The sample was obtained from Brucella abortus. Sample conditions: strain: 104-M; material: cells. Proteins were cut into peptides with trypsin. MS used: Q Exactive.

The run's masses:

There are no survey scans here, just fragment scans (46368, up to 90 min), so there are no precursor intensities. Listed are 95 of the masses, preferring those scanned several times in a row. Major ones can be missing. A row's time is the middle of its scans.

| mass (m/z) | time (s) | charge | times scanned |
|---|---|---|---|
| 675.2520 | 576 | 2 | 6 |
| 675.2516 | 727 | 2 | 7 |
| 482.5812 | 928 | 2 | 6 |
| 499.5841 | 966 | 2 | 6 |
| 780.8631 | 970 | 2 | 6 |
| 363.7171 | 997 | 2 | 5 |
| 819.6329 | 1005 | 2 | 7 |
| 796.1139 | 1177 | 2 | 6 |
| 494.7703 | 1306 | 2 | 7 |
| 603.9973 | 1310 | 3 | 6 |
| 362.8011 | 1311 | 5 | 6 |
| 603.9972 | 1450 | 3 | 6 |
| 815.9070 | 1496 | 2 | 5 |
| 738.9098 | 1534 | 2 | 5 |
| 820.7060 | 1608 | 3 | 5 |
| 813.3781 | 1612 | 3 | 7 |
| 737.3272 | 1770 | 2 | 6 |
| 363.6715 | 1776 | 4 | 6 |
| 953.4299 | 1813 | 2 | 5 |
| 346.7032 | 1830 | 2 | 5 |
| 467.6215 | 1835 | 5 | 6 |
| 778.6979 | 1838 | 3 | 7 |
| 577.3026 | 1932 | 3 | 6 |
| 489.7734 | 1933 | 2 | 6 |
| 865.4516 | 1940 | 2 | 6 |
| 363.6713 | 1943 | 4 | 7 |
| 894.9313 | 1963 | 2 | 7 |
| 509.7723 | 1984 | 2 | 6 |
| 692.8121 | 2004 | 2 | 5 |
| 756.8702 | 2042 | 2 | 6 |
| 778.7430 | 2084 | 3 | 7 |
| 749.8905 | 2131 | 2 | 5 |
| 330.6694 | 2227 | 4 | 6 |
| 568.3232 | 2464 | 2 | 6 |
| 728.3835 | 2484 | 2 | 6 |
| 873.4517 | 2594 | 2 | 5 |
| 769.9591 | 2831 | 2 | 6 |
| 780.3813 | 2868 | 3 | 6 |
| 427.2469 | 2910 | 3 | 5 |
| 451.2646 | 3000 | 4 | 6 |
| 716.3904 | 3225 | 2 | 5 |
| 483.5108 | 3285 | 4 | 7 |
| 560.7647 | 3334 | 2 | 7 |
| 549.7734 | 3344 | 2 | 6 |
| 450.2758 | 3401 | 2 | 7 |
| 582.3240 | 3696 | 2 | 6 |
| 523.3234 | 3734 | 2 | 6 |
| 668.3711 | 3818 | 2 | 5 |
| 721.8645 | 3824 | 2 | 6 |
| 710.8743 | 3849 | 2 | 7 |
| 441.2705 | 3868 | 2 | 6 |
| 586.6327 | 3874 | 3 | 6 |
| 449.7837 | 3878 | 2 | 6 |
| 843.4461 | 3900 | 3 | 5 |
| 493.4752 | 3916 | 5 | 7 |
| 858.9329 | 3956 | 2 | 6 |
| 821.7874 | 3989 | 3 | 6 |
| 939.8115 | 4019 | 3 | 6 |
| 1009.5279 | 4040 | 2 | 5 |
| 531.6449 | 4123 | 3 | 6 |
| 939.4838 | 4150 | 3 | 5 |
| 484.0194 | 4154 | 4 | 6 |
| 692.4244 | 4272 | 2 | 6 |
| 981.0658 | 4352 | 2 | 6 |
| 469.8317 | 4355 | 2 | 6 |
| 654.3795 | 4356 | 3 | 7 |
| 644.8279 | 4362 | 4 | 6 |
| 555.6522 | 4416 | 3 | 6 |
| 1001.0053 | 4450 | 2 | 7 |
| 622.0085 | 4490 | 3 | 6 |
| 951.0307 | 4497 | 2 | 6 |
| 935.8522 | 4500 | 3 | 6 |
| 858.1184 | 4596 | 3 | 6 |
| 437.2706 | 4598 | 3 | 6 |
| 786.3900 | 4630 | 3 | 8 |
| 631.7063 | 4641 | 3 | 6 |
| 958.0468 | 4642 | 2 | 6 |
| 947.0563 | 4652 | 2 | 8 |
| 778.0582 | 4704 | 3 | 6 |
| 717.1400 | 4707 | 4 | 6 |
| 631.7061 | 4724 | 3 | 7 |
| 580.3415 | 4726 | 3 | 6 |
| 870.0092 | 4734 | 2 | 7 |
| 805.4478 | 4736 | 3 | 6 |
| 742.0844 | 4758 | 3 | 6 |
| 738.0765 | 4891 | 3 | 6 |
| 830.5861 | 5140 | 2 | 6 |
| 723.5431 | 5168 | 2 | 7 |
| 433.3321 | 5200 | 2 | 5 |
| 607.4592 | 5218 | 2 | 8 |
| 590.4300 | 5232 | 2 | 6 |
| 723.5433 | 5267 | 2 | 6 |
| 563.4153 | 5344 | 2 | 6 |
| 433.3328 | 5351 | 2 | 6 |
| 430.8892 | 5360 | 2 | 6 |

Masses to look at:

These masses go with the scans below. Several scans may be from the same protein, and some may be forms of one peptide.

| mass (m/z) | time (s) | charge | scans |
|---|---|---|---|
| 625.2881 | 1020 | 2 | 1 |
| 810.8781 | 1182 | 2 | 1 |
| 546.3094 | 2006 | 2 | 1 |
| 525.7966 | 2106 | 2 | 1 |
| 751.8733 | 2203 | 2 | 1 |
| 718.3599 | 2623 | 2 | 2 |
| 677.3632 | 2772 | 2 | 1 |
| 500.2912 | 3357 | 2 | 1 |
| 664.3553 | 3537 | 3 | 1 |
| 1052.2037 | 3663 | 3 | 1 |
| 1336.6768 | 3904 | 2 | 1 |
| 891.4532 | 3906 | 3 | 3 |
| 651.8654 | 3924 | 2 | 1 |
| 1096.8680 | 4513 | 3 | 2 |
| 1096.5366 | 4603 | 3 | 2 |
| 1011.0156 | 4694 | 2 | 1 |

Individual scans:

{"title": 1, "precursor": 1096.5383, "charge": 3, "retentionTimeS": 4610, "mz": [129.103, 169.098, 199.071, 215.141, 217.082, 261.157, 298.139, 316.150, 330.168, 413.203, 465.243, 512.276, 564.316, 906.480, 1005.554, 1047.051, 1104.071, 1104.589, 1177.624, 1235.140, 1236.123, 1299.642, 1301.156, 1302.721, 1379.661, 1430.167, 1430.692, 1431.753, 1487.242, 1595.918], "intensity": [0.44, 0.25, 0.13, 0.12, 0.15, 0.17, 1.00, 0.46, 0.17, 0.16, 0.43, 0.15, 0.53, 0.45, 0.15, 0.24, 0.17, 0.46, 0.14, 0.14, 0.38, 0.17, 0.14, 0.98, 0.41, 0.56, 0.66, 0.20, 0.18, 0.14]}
Peak assignments: 261.157 = y2 +NK, 465.243 = y4 +GF, 564.316 = y5 +V, 906.480 = y8 +GWV, 1005.554 = y9 +V, 1302.721 = y12 +PTV, 1047.051 = y19(2+), 1104.071 = y20(2+) +N, 1177.624 = y21(2+) +F, 1235.140 = y22(2+) +D, 1299.642 = y23(2+) +E, 1379.661 = y24(2+) +C(+57.02), 1430.167 = y25(2+) +T, 316.150 = b3 +VSE, 129.103 = y1-18, 169.098 = b2-18, 298.139 = b3-18, 512.276 = b5-18, 199.071 = internal-SE-18, 215.141 = internal-LT, 217.082 = internal-SE, 330.168 = internal-SEL
Proposed peptide: VSELTC(+57.02)EDFNGLEESFKPTVVGWVVGFNK
Match confidence: 0.99
Protein: Probable acid stress chaperone HdeA (hdeA, Q577F1)

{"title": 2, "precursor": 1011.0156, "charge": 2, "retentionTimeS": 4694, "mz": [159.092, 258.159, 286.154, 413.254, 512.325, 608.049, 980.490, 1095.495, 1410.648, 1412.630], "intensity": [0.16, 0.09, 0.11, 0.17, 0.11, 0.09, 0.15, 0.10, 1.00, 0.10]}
Peak assignments: 980.490 = y10, 1095.495 = y11 +D, 1410.648 = y14 +PSM, 413.254 = b3 +ILW, 512.325 = b4 +V, 258.159 = internal-WV-28, 286.154 = internal-WV, 159.092 = immonium W
Proposed peptide: ILWVVPSMDGLFTGGASDR
Match confidence: 0.90
Protein: DNA replication and repair protein RecF (recF, Q57G08)

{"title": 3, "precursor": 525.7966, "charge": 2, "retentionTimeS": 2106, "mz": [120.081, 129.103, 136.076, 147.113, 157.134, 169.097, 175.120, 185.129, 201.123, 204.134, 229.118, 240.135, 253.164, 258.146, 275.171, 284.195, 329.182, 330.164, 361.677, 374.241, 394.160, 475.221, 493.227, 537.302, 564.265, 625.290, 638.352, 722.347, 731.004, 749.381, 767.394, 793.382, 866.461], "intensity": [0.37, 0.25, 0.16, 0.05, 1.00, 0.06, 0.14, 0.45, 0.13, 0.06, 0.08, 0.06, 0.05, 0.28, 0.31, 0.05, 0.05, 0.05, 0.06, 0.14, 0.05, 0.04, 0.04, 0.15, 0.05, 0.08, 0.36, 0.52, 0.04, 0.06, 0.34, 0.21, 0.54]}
Peak assignments: 147.113 = y1 +K, 204.134 = y2 +G, 275.171 = y3 +A, 374.241 = y4 +V, 537.302 = y5 +Y, 638.352 = y6 +T, 767.394 = y7 +E, 866.461 = y8 +V, 185.129 = b2 +AI, 284.195 = b3 +V, 129.103 = y1-18, 258.146 = y3-17, 749.381 = y7-18, 157.134 = a2, 201.123 = internal-VE-28, 229.118 = internal-VE, 330.164 = internal-VET, 394.160 = internal-ETY, 493.227 = internal-VETY, 136.076 = immonium Y
Proposed peptide: AIVETYVAGK
Match confidence: 0.99
Protein: Guanine deaminase (BruAb1_0380, Q57F06)

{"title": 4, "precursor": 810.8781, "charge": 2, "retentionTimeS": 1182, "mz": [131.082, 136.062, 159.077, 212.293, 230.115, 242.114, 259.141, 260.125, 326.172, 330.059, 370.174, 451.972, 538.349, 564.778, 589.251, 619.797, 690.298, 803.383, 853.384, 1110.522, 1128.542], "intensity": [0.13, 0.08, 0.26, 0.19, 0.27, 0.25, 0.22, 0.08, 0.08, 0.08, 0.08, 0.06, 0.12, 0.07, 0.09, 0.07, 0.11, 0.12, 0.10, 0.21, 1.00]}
Peak assignments: nothing assigned
Proposed peptide: no peptide assigned

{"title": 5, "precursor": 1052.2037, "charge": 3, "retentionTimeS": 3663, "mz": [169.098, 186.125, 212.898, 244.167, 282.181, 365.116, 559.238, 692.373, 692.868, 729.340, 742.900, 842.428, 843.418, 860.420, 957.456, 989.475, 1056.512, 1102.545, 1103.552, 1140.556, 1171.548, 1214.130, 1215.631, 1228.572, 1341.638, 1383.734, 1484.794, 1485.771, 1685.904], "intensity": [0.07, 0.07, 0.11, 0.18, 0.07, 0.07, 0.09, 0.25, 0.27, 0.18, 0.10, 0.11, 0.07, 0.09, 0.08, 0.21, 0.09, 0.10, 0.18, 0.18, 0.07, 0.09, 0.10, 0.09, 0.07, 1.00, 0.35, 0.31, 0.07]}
Peak assignments: 244.167 = y2 +PK, 860.420 = y7, 989.475 = y8 +E, 1102.545 = y9 +I, 1215.631 = y10 +I, 1383.734 = y12 +PA, 692.373 = y12(2+), 1484.794 = y13 +T, 742.900 = y13(2+), 186.125 = b2 +GK, 559.238 = b5 +EED, 729.340 = b7 +AV, 842.428 = b8 +I, 957.456 = b9 +D, 1056.512 = b10 +V, 1171.548 = b11 +D, 1228.572 = b12 +G, 1341.638 = b13 +I, 843.418 = y7-17, 169.098 = b2-17, 282.181 = internal-PAI
Proposed peptide: GKEEDAVIDVDGIETVTPAIIEAC(+57.02)KQEPK
Match confidence: 0.99
Protein: Probable acid stress chaperone HdeA (hdeA, Q577F1)

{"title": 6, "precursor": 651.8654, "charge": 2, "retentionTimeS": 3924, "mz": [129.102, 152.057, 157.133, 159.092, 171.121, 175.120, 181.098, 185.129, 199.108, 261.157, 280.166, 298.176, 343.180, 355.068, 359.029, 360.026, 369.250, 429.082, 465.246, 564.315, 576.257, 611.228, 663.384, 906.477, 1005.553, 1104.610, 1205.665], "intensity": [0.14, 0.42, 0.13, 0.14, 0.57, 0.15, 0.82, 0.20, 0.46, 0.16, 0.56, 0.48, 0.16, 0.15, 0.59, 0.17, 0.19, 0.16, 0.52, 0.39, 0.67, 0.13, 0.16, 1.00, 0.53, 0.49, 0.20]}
Relative to scan 1, the neutral mass is about 1984.88 Da lighter. Recurring here: that scan's y2, y4, y5, y8 and y9.
Peak assignments: 261.157 = y2 +NK, 465.246 = y4 +GF, 564.315 = y5 +V, 663.384 = y6 +V, 906.477 = y8 +GW, 1005.553 = y9 +V, 1104.610 = y10 +V, 1205.665 = y11 +T, 199.108 = b2 +PT, 298.176 = b3 +V, 129.102 = y1-18, 181.098 = b2-18, 280.166 = b3-18, 343.180 = internal-VGW, 159.092 = immonium W
Proposed peptide: PTVVGWVVGFNK
Match confidence: 0.99
Protein: Probable acid stress chaperone HdeA (hdeA, Q577F1)

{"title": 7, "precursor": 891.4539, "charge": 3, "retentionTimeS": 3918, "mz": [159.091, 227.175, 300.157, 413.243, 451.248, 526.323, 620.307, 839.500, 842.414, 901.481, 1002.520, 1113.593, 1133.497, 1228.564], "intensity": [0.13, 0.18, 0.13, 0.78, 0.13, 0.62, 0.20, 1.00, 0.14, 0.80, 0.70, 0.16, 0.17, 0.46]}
Compared with scan 5, this peptide measures about 482.25 Da lighter. Shared peaks include that scan's b8 and b12. Moved by the same mass, divided by the ion's charge: that scan's y9 to 620.307 (y5 here), y12 to 901.481 (y8 here), y12(2+) to 451.248 (y8(2+) here).
Peak assignments: 620.307 = y5, 901.481 = y8 +PAI, 451.248 = y8(2+), 1002.520 = y9 +T, 842.414 = b8, 1228.564 = b12, 227.175 = internal-II, 300.157 = internal-GIE
Proposed peptide: GKEEDAVIDVDGIETVTPAIIEAC(+57.02)K
Match confidence: 0.60
Other candidates: something unlisted, probability 0.40
Protein: Probable acid stress chaperone HdeA (hdeA, Q577F1), if the peptide is right

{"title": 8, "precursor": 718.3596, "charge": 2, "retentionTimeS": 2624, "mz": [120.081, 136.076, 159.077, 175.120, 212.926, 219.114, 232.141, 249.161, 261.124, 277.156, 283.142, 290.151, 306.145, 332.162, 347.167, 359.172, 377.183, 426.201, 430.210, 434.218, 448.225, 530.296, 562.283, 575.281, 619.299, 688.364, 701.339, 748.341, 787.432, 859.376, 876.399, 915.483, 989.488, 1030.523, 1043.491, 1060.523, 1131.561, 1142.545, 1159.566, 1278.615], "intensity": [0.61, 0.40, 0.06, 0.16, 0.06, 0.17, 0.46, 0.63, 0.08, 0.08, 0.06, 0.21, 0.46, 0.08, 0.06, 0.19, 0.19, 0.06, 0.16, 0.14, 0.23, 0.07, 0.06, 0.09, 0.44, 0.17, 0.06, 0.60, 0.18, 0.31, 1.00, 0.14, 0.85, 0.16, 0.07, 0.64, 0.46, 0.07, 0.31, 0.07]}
Peak assignments: 175.120 = y1 +R, 232.141 = y2 +G, 347.167 = y3 +N(+0.98), 575.281 = y5 +VE, 688.364 = y6 +L, 787.432 = y7 +V, 915.483 = y9 +GA, 1030.523 = y10 +D, 1159.566 = y11 +E, 277.156 = b2 +YI, 1142.545 = y11-17, 249.161 = a2, 136.076 = immonium Y
Proposed peptide: YIEDGAVLVEN(+0.98)GR
Match confidence: 0.99
Protein: Guanine deaminase (BruAb1_0380, Q57F06)

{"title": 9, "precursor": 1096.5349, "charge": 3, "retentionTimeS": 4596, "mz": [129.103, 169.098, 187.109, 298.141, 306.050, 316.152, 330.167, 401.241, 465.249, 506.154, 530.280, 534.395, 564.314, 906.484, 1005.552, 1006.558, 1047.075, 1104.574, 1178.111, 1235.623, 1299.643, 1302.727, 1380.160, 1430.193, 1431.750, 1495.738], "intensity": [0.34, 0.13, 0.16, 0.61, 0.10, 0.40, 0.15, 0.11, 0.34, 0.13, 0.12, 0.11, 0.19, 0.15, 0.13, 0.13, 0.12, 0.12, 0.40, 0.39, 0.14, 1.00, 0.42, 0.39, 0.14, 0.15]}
Same precursor as scan 1 and at about the same time. Shared peaks include scan 1's y4, y5, y8, y9, y12, y19(2+), y23(2+) and y25(2+).
Peak assignments: 465.249 = y4, 564.314 = y5 +V, 906.484 = y8 +GWV, 1005.552 = y9 +V, 1302.727 = y12 +PTV, 1047.075 = y19(2+), 1299.643 = y23(2+), 1430.193 = y25(2+) +TC(+57.02), 187.109 = b2 +VS, 316.152 = b3 +E, 530.280 = b5 +LT, 129.103 = y1-18, 169.098 = b2-18, 298.141 = b3-18, 330.167 = internal-SEL, 506.154 = internal-TC(+57.02)ED, 1006.558 = y9+i
Proposed peptide: VSELTC(+57.02)EDFNGLEESFKPTVVGWVVGFNK
Match confidence: 0.90
Protein: Probable acid stress chaperone HdeA (hdeA, Q577F1)

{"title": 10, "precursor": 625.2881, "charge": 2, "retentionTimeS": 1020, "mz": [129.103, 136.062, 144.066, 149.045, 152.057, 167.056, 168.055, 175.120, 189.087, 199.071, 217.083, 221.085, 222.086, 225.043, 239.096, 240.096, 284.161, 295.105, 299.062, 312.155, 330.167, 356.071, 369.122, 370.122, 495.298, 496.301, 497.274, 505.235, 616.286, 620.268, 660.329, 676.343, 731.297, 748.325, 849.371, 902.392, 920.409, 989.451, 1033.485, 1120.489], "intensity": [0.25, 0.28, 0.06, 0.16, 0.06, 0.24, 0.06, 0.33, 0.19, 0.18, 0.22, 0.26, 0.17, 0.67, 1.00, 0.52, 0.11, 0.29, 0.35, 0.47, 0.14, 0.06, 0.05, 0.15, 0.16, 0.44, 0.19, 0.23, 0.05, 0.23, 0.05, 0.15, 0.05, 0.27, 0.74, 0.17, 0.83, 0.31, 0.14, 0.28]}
Peak assignments: 175.120 = y1 +R, 505.235 = y4 +NTD, 620.268 = y5 +D, 748.325 = y6 +Q, 849.371 = y7 +T, 920.409 = y8 +A, 1033.485 = y9 +L, 217.083 = b2 +DT, 330.167 = b3 +L, 731.297 = y6-17, 902.392 = y8-18, 199.071 = b2-18, 312.155 = b3-18, 189.087 = a2, 616.286 = precursor-18(2+)
Proposed peptide: DTLATQDNTDR
Match confidence: 0.99
Protein: DUF1223 domain-containing protein (BruAb1_0089, Q57FS9)

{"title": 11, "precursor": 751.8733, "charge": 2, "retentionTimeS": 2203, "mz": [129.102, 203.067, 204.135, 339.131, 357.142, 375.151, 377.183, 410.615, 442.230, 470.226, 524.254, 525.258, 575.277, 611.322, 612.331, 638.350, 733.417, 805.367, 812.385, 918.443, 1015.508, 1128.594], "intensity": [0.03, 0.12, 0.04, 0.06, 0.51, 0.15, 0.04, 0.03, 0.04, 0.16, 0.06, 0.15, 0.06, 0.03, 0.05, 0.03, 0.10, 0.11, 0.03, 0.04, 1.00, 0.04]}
Peak assignments: 204.135 = y2 +GK, 575.277 = y6, 805.367 = y8 +TE, 918.443 = y9 +I, 1015.508 = y10 +P, 1128.594 = y11 +I, 203.067 = b2 +DS, 375.151 = b4 +AT, 129.102 = y1-18, 357.142 = b4-18, 470.226 = b5-18
Proposed peptide: DSATIPITEGENAGK
Match confidence: 0.99
Protein: DUF1223 domain-containing protein (BruAb1_0089, Q57FS9)

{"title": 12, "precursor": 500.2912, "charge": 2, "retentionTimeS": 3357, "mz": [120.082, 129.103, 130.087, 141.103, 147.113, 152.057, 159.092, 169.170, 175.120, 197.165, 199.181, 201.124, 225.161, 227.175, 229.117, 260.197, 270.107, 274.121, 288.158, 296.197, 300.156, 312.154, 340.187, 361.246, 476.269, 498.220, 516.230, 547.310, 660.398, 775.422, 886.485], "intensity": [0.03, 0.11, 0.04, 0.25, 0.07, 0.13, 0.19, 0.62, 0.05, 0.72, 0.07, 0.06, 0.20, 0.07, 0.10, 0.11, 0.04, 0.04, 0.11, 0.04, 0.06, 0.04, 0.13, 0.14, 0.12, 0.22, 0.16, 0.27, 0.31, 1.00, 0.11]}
Peak assignments: 147.113 = y1 +K, 260.197 = y2 +L, 476.269 = y4 +SE, 547.310 = y5 +A, 886.485 = y8 +ELP, 129.103 = y1-18, 130.087 = y1-17
Proposed peptide: IELPASELK
Match confidence: 0.90
Protein: DUF1223 domain-containing protein (BruAb1_0089, Q57FS9)

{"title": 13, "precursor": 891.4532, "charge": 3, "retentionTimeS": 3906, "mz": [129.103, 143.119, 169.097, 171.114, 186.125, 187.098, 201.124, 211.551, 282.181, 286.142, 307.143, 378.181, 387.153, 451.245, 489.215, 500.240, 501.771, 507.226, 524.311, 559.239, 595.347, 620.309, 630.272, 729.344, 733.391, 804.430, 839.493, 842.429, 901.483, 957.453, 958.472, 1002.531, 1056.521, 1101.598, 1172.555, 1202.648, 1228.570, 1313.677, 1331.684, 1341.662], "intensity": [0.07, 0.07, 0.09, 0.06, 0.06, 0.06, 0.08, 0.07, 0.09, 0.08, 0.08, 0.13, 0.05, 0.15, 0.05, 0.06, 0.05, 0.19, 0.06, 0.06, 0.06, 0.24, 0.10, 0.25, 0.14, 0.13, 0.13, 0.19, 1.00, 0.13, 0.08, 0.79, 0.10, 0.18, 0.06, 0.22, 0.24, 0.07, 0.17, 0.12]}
Relative to scan 5, this peptide measures about 482.25 Da lighter. Shared peaks include that scan's b2, b5, b7, b8, b9, b10, b12 and b13. Moved by the same mass, divided by the ion's charge: that scan's y8 to 507.226 (y4 here), y10 to 733.391 (y6 here), y12 to 901.483 (y8 here), y12(2+) to 451.245 (y8(2+) here), y13 to 1002.531 (y9 here).
Peak assignments: 307.143 = y2 +C(+57.02)K, 378.181 = y3 +A, 507.226 = y4 +E, 620.309 = y5 +I, 733.391 = y6 +I, 804.430 = y7 +A, 901.483 = y8 +P, 451.245 = y8(2+), 1002.531 = y9 +T, 501.771 = y9(2+), 1101.598 = y10 +V, 1202.648 = y11 +T, 1331.684 = y12 +E, 186.125 = b2 +GK, 559.239 = b5 +EED, 630.272 = b6 +A, 729.344 = b7 +V, 842.429 = b8 +I, 957.453 = b9 +D, 1056.521 = b10 +V, 1228.570 = b12 +DG, 1341.662 = b13 +I, 129.103 = y1-18, 489.215 = y4-18, 1313.677 = y12-18, 169.097 = b2-17, 143.119 = internal-AV-28, 171.114 = internal-AV, 201.124 = internal-TV, 282.181 = internal-PAI, 286.142 = internal-DAV, 387.153 = internal-DVDG, 524.311 = internal-PAIIE, 595.347 = internal-PAIIEA
Proposed peptide: GKEEDAVIDVDGIETVTPAIIEAC(+57.02)K
Match confidence: 0.99
Protein: Probable acid stress chaperone HdeA (hdeA, Q577F1)

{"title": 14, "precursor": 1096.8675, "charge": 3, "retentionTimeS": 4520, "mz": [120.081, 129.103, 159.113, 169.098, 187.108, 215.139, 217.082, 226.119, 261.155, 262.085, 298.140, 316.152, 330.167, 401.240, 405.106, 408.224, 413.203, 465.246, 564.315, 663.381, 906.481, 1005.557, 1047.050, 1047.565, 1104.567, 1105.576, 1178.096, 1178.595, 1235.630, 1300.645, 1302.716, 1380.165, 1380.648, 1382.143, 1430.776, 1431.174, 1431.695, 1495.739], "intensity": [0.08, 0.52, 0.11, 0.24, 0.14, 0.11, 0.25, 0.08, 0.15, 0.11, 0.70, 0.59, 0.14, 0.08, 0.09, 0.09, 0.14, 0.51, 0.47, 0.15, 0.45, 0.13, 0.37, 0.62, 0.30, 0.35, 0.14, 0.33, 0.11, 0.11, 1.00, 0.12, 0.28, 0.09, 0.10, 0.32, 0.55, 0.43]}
Compared with scan 1, the neutral mass is about 0.99 Da heavier. The peaks in common include that scan's b3, y2, y4, y5, y8, y9, y12 and y19(2+). Moved by the same mass, divided by the ion's charge: that scan's y20(2+) to 1104.567, y21(2+) to 1178.096, y22(2+) to 1235.630, y24(2+) to 1380.165.
Peak assignments: 261.155 = y2 +NK, 408.224 = y3 +F, 465.246 = y4 +G, 564.315 = y5 +V, 663.381 = y6 +V, 906.481 = y8 +GW, 1005.557 = y9 +V, 1302.716 = y12 +PTV, 1047.050 = y19(2+), 1104.567 = y20(2+) +N(+0.98), 1178.096 = y21(2+) +F, 1235.630 = y22(2+) +D, 1380.165 = y24(2+) +C(+57.02)E, 187.108 = b2 +VS, 316.152 = b3 +E, 129.103 = y1-18, 169.098 = b2-18, 298.140 = b3-18, 159.113 = a2, 215.139 = internal-LT, 217.082 = internal-SE, 262.085 = internal-TC(+57.02), 330.167 = internal-SEL, 405.106 = internal-C(+57.02)ED, 120.081 = immonium F, 1178.595 = y21(2+)+i
Proposed peptide: VSELTC(+57.02)EDFN(+0.98)GLEESFKPTVVGWVVGFNK
Match confidence: 0.95
Protein: Probable acid stress chaperone HdeA (hdeA, Q577F1)

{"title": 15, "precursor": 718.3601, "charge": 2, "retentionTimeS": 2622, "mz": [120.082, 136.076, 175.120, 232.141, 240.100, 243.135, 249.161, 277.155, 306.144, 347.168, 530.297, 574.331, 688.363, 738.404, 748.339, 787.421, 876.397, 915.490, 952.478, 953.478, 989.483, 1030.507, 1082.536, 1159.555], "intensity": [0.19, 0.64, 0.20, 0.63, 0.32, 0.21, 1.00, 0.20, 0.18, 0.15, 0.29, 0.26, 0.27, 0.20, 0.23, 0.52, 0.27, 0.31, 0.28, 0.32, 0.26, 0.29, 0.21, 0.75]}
The same precursor as scan 8 and at about the same time. The peaks in common include that scan's y1, y2, y3, y6, y7, y9, y10 and y11.
Peak assignments: 175.120 = y1 +R, 232.141 = y2 +G, 347.168 = y3 +N(+0.98), 688.363 = y6 +LVE, 787.421 = y7 +V, 915.490 = y9 +GA, 1030.507 = y10 +D, 1159.555 = y11 +E, 277.155 = b2 +YI, 748.339 = b7, 249.161 = a2, 243.135 = internal-IE, 136.076 = immonium Y
Proposed peptide: YIEDGAVLVEN(+0.98)GR
Match confidence: 0.99
Protein: Guanine deaminase (BruAb1_0380, Q57F06)

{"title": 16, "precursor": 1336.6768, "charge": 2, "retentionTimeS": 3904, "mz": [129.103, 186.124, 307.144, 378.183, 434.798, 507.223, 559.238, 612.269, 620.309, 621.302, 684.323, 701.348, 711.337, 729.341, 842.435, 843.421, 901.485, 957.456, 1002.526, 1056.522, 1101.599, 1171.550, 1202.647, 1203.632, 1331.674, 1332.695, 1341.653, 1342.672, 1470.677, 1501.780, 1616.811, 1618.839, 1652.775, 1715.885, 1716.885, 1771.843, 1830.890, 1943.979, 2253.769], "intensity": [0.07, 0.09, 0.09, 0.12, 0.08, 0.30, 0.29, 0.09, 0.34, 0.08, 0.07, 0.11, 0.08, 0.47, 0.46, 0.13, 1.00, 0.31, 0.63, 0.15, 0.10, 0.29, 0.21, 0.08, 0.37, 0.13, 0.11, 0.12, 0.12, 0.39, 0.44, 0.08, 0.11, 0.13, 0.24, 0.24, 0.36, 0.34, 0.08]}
Same neutral mass as scan 13, in a different charge state and at about the same time. Recurring here: that scan's y3, y4, y5, y8, y9, y10, y11 and y12.
Peak assignments: 307.144 = y2 +C(+57.02)K, 378.183 = y3 +A, 507.223 = y4 +E, 620.309 = y5 +I, 901.485 = y8 +PAI, 1002.526 = y9 +T, 1101.599 = y10 +V, 1202.647 = y11 +T, 1331.674 = y12 +E, 1501.780 = y14 +GI, 1616.811 = y15 +D, 1715.885 = y16 +V, 1830.890 = y17 +D, 1943.979 = y18 +I, 186.124 = b2 +GK, 559.238 = b5 +EED, 729.341 = b7 +AV, 842.435 = b8 +I, 957.456 = b9 +D, 1056.522 = b10 +V, 1171.550 = b11 +D, 1341.653 = b13 +GI, 1470.677 = b14 +E, 1771.843 = b17 +TVT, 129.103 = y1-18, 612.269 = b6-18, 711.337 = b7-18, 1652.775 = b16-18, 701.348 = a7, 1716.885 = y16+i
Proposed peptide: GKEEDAVIDVDGIETVTPAIIEAC(+57.02)K
Match confidence: 0.99
Protein: Probable acid stress chaperone HdeA (hdeA, Q577F1)

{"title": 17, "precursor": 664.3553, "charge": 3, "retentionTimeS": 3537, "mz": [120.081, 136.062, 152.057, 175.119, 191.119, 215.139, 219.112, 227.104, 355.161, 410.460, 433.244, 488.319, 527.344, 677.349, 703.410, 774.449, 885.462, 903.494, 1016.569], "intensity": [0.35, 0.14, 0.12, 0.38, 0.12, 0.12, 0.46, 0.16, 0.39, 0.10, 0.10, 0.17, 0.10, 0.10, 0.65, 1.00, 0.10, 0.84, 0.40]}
Peak assignments: 175.119 = y1 +R, 488.319 = y4 +TLV, 703.410 = y6 +SQ, 774.449 = y7 +A, 903.494 = y8 +E, 1016.569 = y9 +L, 219.112 = b2 +FA, 433.244 = b4 +IT, 677.349 = y12-17(2+), 191.119 = a2, 215.139 = internal-IT, 227.104 = internal-PE, 355.161 = internal-PEQ, 120.081 = immonium F
Proposed peptide: FAITSTPEQLEASQTLVR
Match confidence: 0.90
Protein: Guanine deaminase (BruAb1_0380, Q57F06)

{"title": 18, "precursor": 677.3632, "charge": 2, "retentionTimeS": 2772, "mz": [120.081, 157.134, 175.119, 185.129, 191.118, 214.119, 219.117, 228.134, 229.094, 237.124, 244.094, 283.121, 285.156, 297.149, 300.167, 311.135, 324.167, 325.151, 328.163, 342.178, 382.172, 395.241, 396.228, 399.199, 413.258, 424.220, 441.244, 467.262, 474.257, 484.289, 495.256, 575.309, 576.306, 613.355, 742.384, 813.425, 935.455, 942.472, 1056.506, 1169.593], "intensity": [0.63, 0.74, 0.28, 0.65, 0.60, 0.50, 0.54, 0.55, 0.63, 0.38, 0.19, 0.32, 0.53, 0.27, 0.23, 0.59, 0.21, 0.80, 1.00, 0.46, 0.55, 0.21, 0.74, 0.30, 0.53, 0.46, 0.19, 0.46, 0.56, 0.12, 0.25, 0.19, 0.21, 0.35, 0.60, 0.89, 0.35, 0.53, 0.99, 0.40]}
Peak assignments: 175.119 = y1 +R, 742.384 = y6, 813.425 = y7 +A, 942.472 = y8 +E, 1056.506 = y9 +N, 1169.593 = y10 +L, 185.129 = b2 +AL, 157.134 = a2
Proposed peptide: ALLNEAESLTHR
Match confidence: 0.99
Protein: Isoprenyl transferase (uppS, Q57CY1)

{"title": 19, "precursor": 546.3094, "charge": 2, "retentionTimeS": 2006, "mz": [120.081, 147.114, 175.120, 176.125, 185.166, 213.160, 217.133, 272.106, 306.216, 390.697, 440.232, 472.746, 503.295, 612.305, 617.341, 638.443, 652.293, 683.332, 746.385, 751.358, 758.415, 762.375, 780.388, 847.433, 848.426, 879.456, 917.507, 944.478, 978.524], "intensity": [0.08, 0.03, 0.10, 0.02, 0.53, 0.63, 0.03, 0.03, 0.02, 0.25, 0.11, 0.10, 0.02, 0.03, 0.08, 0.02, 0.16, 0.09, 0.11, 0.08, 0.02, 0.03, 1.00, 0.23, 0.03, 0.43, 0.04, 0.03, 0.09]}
Peak assignments: nothing assigned
Proposed peptide: no peptide assigned

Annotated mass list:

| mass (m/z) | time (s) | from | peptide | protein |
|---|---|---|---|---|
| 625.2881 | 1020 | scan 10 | DTLATQDNTDR | DUF1223 domain-containing protein (Q57FS9) |
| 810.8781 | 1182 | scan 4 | not assigned | - |
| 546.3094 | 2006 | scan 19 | not assigned | - |
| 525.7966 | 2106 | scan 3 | AIVETYVAGK | Guanine deaminase (Q57F06) |
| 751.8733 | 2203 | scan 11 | DSATIPITEGENAGK | DUF1223 domain-containing protein (Q57FS9) |
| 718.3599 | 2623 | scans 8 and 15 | YIEDGAVLVEN(+0.98)GR | Guanine deaminase (Q57F06) |
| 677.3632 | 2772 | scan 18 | ALLNEAESLTHR | uppS |
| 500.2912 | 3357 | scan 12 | IELPASELK | DUF1223 domain-containing protein (Q57FS9) |
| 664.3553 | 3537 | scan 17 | FAITSTPEQLEASQTLVR | Guanine deaminase (Q57F06) |
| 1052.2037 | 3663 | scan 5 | GKEEDAVIDVDGIETVTPAIIEAC(+57.02)KQEPK | hdeA |
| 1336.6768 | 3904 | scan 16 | GKEEDAVIDVDGIETVTPAIIEAC(+57.02)K | hdeA |
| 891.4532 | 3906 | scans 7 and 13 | GKEEDAVIDVDGIETVTPAIIEAC(+57.02)K | hdeA |
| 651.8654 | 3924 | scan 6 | PTVVGWVVGFNK | hdeA |
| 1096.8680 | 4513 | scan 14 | VSELTC(+57.02)EDFN(+0.98)GLEESFKPTVVGWVVGFNK | hdeA |
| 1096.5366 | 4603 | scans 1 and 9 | VSELTC(+57.02)EDFNGLEESFKPTVVGWVVGFNK | hdeA |
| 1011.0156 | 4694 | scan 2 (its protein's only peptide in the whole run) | ILWVVPSMDGLFTGGASDR | recF (rests on one peptide) |

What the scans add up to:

- Scans 1, 5, 6, 9, 13, 14 and 16: 4 peptides of Probable acid stress chaperone HdeA (hdeA, Q577F1). These scans cover residues 41-69 and 71-99 of its 114 residues. Scan 7 may belong here too.
- Scans 3, 8, 15 and 17: 3 peptides of Guanine deaminase (BruAb1_0380, Q57F06). These scans cover residues 28-40, 204-221 and 418-427 of its 434 residues.
- Scans 10, 11 and 12: 3 peptides of DUF1223 domain-containing protein (BruAb1_0089, Q57FS9). These scans cover residues 71-81, 161-175 and 199-207 of its 244 residues.